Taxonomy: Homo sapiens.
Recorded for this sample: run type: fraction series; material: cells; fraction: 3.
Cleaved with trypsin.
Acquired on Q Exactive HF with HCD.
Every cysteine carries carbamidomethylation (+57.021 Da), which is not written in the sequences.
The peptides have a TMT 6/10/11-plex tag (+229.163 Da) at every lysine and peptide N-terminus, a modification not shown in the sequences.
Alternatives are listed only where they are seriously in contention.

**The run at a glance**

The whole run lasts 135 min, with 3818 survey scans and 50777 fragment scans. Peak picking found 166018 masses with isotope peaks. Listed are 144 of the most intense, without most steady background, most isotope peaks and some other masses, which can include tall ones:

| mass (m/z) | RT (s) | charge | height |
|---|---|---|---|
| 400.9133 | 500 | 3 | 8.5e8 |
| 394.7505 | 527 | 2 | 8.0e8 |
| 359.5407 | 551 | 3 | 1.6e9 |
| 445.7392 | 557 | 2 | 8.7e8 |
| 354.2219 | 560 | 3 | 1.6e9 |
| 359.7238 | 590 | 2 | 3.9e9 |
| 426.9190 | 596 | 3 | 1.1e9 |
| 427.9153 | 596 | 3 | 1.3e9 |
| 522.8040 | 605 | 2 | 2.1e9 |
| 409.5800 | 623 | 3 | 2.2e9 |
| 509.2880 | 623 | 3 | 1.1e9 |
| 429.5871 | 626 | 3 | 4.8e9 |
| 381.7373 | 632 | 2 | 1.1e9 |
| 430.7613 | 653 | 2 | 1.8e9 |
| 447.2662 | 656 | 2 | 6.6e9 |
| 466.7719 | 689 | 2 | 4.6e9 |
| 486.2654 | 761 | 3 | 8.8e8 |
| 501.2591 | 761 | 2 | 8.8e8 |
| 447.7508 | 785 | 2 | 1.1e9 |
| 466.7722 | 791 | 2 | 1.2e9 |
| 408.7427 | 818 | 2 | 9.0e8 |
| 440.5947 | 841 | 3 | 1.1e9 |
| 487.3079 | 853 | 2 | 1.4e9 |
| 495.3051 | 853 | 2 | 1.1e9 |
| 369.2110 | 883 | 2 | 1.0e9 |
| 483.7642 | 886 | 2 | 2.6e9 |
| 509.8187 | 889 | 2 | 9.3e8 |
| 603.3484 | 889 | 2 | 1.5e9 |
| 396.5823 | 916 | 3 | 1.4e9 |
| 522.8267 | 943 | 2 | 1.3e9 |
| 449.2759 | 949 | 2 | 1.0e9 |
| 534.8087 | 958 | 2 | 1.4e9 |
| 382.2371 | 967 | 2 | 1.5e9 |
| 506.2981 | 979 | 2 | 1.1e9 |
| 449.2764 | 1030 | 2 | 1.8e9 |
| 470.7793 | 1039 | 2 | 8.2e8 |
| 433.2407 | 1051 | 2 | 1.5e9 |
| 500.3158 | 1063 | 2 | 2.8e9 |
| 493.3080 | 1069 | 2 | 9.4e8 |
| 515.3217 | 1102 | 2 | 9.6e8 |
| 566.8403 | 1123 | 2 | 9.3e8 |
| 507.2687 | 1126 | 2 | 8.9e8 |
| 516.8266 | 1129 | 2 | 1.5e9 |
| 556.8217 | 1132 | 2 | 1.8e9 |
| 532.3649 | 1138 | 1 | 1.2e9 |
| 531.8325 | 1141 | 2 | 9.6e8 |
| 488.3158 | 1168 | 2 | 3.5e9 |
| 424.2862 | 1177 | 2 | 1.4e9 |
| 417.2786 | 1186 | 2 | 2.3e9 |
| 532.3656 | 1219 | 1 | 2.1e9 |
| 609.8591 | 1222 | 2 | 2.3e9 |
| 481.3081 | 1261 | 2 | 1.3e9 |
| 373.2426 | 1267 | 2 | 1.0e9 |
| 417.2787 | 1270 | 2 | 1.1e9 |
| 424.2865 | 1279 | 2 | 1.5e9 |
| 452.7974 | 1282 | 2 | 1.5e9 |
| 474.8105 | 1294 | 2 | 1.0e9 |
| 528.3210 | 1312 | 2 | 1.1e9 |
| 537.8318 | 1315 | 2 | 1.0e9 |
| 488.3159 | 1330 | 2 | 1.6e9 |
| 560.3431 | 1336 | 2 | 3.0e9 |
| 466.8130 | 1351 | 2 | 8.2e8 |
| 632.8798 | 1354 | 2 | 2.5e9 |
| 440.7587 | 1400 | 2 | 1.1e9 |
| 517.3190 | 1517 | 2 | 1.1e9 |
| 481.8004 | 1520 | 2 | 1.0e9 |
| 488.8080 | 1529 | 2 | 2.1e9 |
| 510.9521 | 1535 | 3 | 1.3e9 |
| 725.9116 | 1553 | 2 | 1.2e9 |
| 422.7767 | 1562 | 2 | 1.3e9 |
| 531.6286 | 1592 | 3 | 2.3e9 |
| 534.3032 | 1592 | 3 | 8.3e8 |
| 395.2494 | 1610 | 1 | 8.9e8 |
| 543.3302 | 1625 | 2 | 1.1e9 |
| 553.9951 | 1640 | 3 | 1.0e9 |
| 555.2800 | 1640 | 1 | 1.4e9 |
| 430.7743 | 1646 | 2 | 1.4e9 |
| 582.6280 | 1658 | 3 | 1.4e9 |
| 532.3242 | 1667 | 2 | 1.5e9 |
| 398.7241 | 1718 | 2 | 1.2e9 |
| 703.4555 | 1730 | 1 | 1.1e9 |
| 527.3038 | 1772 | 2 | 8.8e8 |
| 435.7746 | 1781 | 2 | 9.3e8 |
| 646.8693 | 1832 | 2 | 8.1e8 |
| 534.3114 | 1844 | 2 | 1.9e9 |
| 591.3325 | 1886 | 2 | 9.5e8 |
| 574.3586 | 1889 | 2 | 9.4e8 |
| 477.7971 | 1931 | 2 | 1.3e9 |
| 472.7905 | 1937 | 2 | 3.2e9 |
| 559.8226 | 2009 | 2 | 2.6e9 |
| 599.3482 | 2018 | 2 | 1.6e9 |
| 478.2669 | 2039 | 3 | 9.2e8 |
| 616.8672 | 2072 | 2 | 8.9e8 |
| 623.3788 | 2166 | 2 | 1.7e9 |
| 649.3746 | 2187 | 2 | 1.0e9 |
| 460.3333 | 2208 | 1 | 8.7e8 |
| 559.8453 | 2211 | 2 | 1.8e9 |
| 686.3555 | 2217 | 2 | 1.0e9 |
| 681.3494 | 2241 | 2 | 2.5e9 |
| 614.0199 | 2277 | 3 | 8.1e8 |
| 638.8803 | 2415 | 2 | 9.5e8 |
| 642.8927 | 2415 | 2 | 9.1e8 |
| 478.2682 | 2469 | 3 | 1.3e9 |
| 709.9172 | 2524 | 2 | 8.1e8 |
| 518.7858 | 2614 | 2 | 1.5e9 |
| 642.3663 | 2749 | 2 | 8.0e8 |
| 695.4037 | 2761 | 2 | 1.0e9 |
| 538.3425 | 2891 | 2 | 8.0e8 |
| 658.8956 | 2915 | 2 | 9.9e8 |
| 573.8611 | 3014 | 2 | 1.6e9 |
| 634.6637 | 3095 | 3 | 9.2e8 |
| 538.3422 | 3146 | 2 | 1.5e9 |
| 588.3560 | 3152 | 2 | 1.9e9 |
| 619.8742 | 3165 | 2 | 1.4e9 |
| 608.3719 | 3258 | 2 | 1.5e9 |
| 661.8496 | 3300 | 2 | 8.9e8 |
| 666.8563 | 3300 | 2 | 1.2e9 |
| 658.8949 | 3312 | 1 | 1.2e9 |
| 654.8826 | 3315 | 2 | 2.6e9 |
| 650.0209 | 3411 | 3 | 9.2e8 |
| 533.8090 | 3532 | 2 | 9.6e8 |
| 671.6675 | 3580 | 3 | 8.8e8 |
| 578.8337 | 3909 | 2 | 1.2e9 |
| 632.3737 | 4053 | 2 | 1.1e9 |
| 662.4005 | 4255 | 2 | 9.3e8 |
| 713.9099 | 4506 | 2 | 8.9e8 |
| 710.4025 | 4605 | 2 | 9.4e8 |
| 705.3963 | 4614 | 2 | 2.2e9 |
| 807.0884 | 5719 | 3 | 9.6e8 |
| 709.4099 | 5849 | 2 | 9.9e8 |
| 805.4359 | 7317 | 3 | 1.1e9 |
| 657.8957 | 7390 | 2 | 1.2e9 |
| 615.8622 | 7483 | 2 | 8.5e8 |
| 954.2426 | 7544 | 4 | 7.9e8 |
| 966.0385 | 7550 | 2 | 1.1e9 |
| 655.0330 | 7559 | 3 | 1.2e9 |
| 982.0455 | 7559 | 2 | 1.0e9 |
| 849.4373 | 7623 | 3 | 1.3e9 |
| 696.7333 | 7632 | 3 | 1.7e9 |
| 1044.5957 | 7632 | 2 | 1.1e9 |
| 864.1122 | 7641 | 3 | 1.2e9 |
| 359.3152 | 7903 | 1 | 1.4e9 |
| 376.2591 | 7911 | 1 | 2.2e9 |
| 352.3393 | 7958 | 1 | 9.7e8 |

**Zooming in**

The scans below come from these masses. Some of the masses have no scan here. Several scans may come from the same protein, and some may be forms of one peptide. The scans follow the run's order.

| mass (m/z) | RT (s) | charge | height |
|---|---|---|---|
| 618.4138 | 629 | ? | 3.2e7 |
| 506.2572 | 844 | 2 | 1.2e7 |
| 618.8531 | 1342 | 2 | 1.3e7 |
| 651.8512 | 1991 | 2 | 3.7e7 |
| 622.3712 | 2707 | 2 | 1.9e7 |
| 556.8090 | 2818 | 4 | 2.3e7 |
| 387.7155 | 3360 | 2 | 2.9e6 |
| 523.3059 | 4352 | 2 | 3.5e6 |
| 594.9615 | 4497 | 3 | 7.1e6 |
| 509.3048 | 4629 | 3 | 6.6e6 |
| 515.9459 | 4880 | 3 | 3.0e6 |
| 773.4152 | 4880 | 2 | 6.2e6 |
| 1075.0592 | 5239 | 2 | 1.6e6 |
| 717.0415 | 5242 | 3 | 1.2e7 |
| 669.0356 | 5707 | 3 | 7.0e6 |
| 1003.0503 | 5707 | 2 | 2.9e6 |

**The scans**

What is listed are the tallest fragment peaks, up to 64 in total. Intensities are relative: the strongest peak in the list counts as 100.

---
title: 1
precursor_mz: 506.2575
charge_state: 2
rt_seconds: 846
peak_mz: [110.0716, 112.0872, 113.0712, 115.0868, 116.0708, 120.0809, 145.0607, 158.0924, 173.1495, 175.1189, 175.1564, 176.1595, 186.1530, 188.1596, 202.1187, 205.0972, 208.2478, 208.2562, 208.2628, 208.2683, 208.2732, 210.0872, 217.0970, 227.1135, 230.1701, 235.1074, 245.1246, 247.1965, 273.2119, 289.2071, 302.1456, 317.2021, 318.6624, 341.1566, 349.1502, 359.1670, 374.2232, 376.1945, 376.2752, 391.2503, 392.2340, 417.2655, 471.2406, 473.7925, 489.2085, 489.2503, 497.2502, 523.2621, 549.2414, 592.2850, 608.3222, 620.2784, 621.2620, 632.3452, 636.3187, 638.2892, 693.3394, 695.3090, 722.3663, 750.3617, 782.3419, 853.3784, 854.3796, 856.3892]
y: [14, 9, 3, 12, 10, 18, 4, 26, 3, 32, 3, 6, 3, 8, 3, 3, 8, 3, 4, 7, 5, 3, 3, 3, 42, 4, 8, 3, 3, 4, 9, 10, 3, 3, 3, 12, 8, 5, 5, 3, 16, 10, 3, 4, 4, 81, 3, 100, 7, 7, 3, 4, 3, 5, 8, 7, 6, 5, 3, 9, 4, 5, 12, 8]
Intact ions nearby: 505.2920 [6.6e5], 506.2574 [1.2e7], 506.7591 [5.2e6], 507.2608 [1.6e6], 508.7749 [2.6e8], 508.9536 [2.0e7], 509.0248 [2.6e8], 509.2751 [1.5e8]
ID: DGSFNSR
Probability: 80%
Fragment matches: y4 = 523.2621, b3 = 489.2503, intact tag = 230.1701, y1 = 175.1189, y1-NH3 = 158.0924, imm(F) = 120.0809, y3-NH3 = 359.1670, a1 = 317.2021, imm(R-NH3) = 112.0872, b5 = 750.3617, y2-NH3 = 245.1246, a2 = 374.2232, b4 = 636.3187, y5-H2O = 592.2850, y3 = 376.1945, internal-GS = 145.0607, internal-SF = 235.1074, a5 = 722.3663, a4 = 608.3222, internal-SFN = 349.1502, internal-SF-H2O = 217.0970, b3-H2O = 471.2406, precursor-H2O 2+ = 497.2502

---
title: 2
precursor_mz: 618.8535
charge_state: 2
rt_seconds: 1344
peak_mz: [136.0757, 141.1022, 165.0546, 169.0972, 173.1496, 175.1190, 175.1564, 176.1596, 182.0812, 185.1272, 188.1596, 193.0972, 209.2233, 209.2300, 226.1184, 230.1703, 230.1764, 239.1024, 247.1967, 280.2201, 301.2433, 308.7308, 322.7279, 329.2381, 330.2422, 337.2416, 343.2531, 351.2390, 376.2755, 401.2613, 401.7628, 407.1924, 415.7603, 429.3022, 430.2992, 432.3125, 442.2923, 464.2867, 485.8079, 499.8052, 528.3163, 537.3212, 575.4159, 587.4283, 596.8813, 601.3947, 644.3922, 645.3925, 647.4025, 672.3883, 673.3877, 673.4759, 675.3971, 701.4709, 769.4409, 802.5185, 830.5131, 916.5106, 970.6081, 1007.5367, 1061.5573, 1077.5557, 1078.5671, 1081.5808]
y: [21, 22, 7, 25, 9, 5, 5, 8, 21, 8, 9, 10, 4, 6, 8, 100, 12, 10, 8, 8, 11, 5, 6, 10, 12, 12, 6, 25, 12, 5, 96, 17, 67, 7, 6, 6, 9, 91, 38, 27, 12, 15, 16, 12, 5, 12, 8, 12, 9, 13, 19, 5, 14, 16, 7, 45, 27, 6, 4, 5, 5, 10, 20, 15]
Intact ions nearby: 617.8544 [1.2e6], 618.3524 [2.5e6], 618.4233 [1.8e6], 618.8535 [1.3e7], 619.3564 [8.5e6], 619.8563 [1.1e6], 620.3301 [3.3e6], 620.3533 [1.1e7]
ID: KGGEPAGY
Probability: 99%
Fragment matches: intact tag = 230.1703, b5 2+ = 464.2867, b4 2+ = 415.7603, a4 = 802.5185, b6 2+ = 499.8052, b4 = 830.5131, y1 = 182.0812, imm(Y) = 136.0757, y4 = 407.1924, b3 = 701.4709, b1 = 587.4283, b7 2+ = 528.3163, y2 = 239.1024, internal-PAG = 226.1184, a3 = 673.4759

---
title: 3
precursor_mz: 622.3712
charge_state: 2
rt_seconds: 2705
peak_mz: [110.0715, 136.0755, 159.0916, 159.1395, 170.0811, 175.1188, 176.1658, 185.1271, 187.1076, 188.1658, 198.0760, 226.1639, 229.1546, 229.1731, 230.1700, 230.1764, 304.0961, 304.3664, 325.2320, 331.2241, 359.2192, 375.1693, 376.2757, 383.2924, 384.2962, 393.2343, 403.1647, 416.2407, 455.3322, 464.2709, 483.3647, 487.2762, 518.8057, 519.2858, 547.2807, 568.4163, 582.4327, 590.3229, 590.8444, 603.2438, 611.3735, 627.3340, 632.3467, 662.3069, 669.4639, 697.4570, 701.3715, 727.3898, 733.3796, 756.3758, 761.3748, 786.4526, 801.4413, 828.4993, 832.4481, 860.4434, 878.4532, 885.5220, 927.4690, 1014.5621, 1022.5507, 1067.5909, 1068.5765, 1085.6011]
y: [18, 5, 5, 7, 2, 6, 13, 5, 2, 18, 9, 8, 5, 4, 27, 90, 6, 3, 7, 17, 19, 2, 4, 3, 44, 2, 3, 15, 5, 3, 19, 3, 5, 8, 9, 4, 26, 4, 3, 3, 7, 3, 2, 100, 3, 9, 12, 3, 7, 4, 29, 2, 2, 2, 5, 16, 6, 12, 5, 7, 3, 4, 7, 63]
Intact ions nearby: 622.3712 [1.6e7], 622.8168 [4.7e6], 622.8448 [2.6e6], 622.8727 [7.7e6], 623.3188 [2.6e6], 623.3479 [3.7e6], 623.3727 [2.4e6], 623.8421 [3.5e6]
ID: unidentified

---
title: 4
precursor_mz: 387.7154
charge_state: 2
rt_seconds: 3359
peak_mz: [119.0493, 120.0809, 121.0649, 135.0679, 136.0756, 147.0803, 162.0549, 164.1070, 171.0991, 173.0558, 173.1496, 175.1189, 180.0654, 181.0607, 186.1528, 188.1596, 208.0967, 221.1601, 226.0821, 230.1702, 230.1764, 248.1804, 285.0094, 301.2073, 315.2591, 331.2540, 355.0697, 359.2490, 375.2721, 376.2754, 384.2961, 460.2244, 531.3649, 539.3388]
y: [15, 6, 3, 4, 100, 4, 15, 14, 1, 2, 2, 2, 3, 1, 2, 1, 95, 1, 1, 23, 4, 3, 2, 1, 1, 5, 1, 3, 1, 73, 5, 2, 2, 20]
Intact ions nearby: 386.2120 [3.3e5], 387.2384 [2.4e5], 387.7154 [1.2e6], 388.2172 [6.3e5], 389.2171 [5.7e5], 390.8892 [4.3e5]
ID: not identified

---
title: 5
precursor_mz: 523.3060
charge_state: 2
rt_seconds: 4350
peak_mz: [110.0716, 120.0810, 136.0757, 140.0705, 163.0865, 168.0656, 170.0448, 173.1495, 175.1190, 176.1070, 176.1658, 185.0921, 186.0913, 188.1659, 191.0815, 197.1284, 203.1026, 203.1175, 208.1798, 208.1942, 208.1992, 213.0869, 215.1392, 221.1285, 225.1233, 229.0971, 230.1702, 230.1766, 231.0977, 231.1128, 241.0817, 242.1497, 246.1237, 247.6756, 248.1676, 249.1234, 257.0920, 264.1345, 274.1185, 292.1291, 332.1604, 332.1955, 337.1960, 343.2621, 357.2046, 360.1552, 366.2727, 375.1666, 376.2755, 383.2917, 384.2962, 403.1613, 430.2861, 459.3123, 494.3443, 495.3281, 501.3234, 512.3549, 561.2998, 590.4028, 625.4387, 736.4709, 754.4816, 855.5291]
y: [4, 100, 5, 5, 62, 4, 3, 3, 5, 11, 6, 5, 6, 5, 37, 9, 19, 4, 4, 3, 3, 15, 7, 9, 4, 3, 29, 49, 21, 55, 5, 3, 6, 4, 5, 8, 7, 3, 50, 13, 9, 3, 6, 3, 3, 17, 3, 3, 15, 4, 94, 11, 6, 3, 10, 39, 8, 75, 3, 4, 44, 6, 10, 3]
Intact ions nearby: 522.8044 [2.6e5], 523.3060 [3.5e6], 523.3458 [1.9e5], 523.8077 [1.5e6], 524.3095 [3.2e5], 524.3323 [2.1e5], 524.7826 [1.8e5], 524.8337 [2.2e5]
ID: none found

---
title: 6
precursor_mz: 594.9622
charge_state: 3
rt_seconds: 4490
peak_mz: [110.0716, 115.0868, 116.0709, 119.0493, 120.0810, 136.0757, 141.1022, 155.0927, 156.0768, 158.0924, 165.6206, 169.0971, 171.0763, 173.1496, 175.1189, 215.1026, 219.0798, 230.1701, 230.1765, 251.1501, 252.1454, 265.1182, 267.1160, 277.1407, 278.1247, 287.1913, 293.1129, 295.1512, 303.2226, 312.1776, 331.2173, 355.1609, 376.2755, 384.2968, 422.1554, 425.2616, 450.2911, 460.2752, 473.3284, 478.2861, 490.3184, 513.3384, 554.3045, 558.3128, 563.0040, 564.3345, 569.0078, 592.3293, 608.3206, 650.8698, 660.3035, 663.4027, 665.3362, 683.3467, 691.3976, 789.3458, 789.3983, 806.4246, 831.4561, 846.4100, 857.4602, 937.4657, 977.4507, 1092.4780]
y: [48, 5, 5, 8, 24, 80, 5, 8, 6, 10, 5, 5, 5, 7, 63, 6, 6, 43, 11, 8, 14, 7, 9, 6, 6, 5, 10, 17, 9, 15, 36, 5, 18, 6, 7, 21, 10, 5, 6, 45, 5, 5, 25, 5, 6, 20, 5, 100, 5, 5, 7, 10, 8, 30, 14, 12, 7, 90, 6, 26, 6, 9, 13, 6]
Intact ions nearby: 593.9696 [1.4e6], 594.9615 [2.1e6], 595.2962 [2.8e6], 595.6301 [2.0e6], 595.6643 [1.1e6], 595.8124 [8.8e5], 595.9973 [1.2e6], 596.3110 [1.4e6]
ID: TFNVDMYEEIHR
Probability: 99%
Fragment matches: b3 = 592.3293, b5 = 806.4246, imm(Y) = 136.0757, y1 = 175.1189, imm(H) = 110.0716, b2 = 478.2861, intact tag = 230.1701, b1 = 331.2173, y5 = 683.3467, y6 = 846.4100, y4 = 554.3045, imm(F) = 120.0810, y3 = 425.2616, a3 = 564.3345, y2-NH3 = 295.1512, y2 = 312.1776, b4 = 691.3976, y7 = 977.4507, a2 = 450.2911, a4 = 663.4027, y1-NH3 = 158.0924, internal-YE = 293.1129, a1 = 303.2226, b6 = 937.4657, y5-H2O = 665.3362, internal-IH = 251.1501, internal-YE-CO = 265.1182, b5-NH3 = 789.3983, internal-YEE = 422.1554, y8 = 1092.4780, internal-VD = 215.1026, b2-H2O = 460.2752

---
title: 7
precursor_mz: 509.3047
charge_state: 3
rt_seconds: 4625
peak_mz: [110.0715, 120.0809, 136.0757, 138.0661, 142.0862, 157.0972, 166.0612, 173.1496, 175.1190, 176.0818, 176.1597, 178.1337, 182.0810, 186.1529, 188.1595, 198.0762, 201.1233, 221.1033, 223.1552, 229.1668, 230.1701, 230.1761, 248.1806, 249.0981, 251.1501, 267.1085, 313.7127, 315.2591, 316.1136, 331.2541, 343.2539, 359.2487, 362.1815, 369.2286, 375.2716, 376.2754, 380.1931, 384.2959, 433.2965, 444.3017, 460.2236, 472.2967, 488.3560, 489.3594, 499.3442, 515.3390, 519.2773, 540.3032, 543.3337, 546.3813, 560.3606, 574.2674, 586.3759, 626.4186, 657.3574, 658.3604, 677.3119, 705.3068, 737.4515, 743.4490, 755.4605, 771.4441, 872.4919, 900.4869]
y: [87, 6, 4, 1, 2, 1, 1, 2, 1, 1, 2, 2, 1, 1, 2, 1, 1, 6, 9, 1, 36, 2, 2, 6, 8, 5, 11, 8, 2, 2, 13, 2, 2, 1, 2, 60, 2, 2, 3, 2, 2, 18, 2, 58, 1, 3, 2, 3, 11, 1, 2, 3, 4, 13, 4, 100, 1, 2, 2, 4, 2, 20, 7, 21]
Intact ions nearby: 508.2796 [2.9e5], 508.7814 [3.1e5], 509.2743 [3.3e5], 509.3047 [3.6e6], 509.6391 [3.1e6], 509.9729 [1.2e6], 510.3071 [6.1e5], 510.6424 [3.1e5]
ID: IEADLEHLK
Probability: 99%
Fragment matches: b4 = 658.3604, imm(H) = 110.0715, y1 = 376.2754, y2 = 489.3594, intact tag = 230.1701, b6 = 900.4869, b5 = 771.4441, b2 = 472.2967, y3 = 626.4186, b1 = 343.2539, b3 = 543.3337, y3 2+ = 313.7127, internal-HL-CO = 223.1552, a1 = 315.2591, internal-HL = 251.1501, a6 = 872.4919, internal-EH-H2O = 249.0981, internal-EH = 267.1085, a5 = 743.4490, a3 = 515.3390, internal-LEH = 380.1931, a2 = 444.3017, y1-NH3 = 359.2487, y4 = 755.4605, internal-EAD = 316.1136, b7 2+ = 519.2773, internal-LEH-H2O = 362.1815, y4-H2O = 737.4515, y4-H2O 2+ = 369.2286

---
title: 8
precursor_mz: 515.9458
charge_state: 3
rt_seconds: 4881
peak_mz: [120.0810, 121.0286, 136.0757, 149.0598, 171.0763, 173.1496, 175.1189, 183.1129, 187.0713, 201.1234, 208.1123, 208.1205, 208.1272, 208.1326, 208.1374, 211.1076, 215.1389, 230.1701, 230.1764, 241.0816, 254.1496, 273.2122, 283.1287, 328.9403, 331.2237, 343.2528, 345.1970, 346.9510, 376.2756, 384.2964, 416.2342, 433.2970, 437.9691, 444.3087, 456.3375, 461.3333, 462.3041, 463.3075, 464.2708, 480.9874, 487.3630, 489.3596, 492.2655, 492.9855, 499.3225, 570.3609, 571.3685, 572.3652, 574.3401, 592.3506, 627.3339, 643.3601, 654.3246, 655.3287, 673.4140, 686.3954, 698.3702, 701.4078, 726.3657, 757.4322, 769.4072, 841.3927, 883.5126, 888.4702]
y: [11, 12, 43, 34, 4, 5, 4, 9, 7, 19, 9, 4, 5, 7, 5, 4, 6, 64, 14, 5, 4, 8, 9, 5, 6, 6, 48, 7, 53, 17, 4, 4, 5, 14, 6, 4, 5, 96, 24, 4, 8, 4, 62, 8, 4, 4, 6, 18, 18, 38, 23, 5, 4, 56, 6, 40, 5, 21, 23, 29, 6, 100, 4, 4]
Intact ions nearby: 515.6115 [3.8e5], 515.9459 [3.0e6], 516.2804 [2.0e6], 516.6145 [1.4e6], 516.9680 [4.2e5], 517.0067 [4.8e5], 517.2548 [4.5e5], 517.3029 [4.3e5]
ID: DFYADLESK
Probability: 99%
Fragment matches: b5 = 841.3927, y2 = 463.3075, intact tag = 230.1701, b2 = 492.2655, b3 = 655.3287, y1 = 376.2756, b1 = 345.1970, imm(Y) = 136.0757, y3 = 592.3506, a2 = 464.2708, b4 = 726.3657, a3 = 627.3339, y3-H2O = 574.3401, imm(F) = 120.0810, internal-AD = 187.0713, a4 = 698.3702

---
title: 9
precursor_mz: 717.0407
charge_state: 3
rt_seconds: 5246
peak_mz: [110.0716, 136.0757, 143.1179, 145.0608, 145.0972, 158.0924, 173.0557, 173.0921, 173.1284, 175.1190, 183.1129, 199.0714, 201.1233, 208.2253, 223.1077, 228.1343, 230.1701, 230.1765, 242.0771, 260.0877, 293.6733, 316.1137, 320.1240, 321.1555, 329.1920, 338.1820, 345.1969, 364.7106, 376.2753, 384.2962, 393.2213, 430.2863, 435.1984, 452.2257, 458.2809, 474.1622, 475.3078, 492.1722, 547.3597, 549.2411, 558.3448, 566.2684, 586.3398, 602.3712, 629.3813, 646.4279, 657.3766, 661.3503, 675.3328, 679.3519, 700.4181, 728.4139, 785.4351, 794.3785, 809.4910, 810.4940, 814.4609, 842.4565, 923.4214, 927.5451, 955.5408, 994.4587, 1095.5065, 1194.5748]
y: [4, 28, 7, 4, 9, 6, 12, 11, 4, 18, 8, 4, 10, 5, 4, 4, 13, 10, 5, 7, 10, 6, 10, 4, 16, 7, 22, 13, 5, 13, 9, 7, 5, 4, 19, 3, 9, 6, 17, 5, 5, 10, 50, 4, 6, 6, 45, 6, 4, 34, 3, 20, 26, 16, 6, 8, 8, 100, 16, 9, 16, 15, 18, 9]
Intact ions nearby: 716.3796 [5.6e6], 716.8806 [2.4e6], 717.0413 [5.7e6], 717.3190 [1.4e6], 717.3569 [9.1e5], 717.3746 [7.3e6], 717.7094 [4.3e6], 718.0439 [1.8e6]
ID: DIQAAGGIVTAEDLNNYR
Probability: 99%
Fragment matches: b7 = 842.4565, b3 = 586.3398, b4 = 657.3766, y5 = 679.3519, imm(Y) = 136.0757, b6 = 785.4351, b1 = 345.1969, b5 = 728.4139, b2 = 458.2809, y9 = 1095.5065, y1 = 175.1190, b8 = 955.5408, y6 = 794.3785, y7 = 923.4214, y8 = 994.4587, intact tag = 230.1701, internal-TA = 173.0921, internal-VT = 201.1233, y4 = 566.2684, a8 = 927.5451, y10 = 1194.5748, internal-TA-CO = 145.0972, internal-VT-H2O = 183.1129, a7 = 814.4609, y2 = 338.1820, a2 = 430.2863, a4 = 629.3813, internal-AED = 316.1137, y1-NH3 = 158.0924, y3-NH3 = 435.1984, y4-NH3 = 549.2411, a3 = 558.3448, internal-LN = 228.1343, y2-NH3 = 321.1555, internal-VT-CO = 173.1284, y3 = 452.2257, a5 = 700.4181

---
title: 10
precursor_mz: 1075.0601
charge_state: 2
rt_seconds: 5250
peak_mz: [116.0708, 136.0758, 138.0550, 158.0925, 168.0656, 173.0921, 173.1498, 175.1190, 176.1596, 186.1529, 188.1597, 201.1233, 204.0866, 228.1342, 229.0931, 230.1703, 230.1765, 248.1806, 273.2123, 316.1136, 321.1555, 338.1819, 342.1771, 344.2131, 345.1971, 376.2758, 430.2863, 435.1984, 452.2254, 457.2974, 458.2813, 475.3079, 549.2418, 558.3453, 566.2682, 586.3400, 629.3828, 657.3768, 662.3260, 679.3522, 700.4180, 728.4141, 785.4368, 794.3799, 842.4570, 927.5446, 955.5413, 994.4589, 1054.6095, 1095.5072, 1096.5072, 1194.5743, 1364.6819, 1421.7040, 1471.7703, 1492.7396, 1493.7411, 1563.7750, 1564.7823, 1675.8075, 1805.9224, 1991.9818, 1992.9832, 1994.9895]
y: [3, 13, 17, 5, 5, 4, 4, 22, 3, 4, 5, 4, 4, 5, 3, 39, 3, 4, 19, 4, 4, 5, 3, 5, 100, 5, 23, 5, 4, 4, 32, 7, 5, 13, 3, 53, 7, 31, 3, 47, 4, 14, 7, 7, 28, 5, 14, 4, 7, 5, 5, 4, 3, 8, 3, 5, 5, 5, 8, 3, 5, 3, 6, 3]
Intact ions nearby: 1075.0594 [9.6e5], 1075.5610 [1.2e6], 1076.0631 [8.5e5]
Same neutral mass as scan 9, in a different charge state and at about the same time. Shared peaks include scan 9's y2, y3, y4, y5, y6, y8, y9 and y10.
ID: DIQAAGGIVTAEDLNNYR
Probability: 99%
Fragment matches: b1 = 345.1971, b3 = 586.3400, y5 = 679.3522, intact tag = 230.1703, b2 = 458.2813, b4 = 657.3768, b7 = 842.4570, a2 = 430.2863, y1 = 175.1190, b8 = 955.5413, b5 = 728.4141, imm(Y) = 136.0758, a3 = 558.3453, y13 = 1421.7040, y15 M+1 = 1564.7823, y6 = 794.3799, a4 = 629.3828, b9 = 1054.6095, b6 = 785.4368, y1-NH3 = 158.0925, y15 = 1563.7750, y9 = 1095.5072, y9 M+1 = 1096.5072, internal-LN = 228.1342, y4-NH3 = 549.2418, a8 = 927.5446, y14 M+1 = 1493.7411, y2 = 338.1819, y3-NH3 = 435.1984, y14 = 1492.7396, y3 = 452.2254, y8 = 994.4589, a5 = 700.4180, internal-TA = 173.0921, y10 = 1194.5743, internal-AED = 316.1136, internal-VT = 201.1233, y2-NH3 = 321.1555, internal-LNN = 342.1771, y12 = 1364.6819, internal-NN = 229.0931, y4 = 566.2682, y5-NH3 = 662.3260

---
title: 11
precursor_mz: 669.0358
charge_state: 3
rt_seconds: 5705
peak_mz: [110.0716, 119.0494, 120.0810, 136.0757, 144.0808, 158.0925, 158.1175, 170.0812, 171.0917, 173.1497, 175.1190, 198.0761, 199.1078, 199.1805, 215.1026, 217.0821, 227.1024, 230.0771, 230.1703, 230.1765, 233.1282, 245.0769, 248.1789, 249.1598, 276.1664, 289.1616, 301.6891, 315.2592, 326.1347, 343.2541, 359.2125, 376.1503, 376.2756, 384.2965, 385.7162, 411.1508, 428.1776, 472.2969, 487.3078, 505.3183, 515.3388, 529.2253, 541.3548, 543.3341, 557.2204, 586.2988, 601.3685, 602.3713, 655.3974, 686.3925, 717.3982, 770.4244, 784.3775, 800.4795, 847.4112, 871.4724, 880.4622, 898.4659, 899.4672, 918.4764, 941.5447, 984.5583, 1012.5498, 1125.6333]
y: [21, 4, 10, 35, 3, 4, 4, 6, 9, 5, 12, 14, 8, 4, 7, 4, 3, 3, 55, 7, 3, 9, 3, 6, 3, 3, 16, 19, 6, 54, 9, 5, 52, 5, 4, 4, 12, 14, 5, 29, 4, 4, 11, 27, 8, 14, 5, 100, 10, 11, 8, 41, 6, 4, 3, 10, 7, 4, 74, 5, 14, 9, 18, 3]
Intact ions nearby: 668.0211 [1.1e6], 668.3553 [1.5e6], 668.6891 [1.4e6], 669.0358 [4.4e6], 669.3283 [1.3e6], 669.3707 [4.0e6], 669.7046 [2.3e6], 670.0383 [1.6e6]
ID: IPTNDELLYDPEK
Probability: 99%
Fragment matches: y3 = 602.3713, b6 = 899.4672, intact tag = 230.1703, b1 = 343.2541, y1 = 376.2756, b5 = 770.4244, imm(Y) = 136.0757, y2 = 505.3183, a1 = 315.2592, b7 = 1012.5498, y3 2+ = 301.6891, internal-PTND = 428.1776, b3 = 541.3548, a6 = 871.4724, b4 = 655.3974, a7 = 984.5583, internal-DE = 245.0769, y4 = 717.3982, internal-PT = 199.1078, internal-PTNDE = 557.2204, y5 = 880.4622, internal-YDP = 376.1503, y2-H2O = 487.3078, internal-DE-CO = 217.0821, internal-PE = 227.1024, internal-ND = 230.0771, b8 = 1125.6333

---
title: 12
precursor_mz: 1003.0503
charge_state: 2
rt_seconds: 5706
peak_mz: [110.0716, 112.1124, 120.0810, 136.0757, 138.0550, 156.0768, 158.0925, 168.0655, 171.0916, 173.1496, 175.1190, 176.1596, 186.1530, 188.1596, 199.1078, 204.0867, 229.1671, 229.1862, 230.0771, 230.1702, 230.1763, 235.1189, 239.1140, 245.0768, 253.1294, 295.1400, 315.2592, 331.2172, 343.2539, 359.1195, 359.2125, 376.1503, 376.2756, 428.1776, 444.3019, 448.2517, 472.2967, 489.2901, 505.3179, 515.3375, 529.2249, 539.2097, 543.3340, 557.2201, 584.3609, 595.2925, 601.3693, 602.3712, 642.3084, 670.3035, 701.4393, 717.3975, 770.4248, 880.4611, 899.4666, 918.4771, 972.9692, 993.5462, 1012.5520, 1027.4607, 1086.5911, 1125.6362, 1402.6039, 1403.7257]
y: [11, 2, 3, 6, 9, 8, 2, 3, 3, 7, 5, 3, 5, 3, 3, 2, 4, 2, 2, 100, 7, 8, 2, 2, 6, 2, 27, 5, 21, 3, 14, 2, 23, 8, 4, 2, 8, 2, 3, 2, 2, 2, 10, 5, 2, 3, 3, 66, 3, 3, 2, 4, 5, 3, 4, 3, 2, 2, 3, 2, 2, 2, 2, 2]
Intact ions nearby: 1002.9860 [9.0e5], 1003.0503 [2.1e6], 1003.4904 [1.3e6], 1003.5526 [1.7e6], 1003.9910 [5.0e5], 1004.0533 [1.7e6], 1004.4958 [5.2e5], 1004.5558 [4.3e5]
Same neutral mass as scan 11, in a different charge state and at about the same time. Recurring here: scan 11's b6, b7, b8, y1, y2, y3, y4 and y5.
ID: IPTNDELLYDPEK
Probability: 99%
Fragment matches: intact tag = 230.1702, y3 = 602.3712, a1 = 315.2592, y1 = 376.2756, b1 = 343.2539, internal-PTND = 428.1776, imm(Y) = 136.0757, internal-PTNDE = 557.2201, b5 = 770.4248, b6 = 899.4666, y4 = 717.3975, y5 = 880.4611, y2 = 505.3179, b7 = 1012.5520, internal-PTNDEL = 670.3035, internal-NDE = 359.1195, y6 = 993.5462, internal-YDP = 376.1503, b10 = 1403.7257, b8 = 1125.6362, y3-H2O = 584.3609

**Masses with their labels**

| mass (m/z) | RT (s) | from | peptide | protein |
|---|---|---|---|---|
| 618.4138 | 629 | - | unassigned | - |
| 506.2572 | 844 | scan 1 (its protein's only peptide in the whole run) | DGSFNSR (uncertain) | SLFN13, if the peptide is right (rests on one peptide) |
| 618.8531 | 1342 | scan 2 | KGGEPAGY | GGT1 (or a close relative) |
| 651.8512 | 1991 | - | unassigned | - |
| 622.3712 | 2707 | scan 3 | unassigned | - |
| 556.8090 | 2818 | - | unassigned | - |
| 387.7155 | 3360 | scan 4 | unassigned | - |
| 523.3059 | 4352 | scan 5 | unassigned | - |
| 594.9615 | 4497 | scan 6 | TFNVDMYEEIHR | GPS1 |
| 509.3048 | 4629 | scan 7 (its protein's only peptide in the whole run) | IEADLEHLK | ARHGEF12 (rests on one peptide) |
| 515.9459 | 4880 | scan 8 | DFYADLESK | PTPN23 |
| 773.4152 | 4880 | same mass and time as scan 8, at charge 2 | DFYADLESK | PTPN23 |
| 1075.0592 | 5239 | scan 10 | DIQAAGGIVTAEDLNNYR | GGT1 (or a close relative) |
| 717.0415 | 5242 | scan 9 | DIQAAGGIVTAEDLNNYR | GGT1 (or a close relative) |
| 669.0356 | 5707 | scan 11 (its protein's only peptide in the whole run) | IPTNDELLYDPEK | EAPP (rests on one peptide) |
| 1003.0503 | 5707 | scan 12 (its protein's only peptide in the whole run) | IPTNDELLYDPEK | EAPP (rests on one peptide) |

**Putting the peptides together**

- Scans 2, 9 and 10: 2 peptides of Glutathione hydrolase 1 proenzyme (GGT1, P19440). These scans cover residues 240-257 and 562-569 of its 569 residues. Each could also come from a close relative.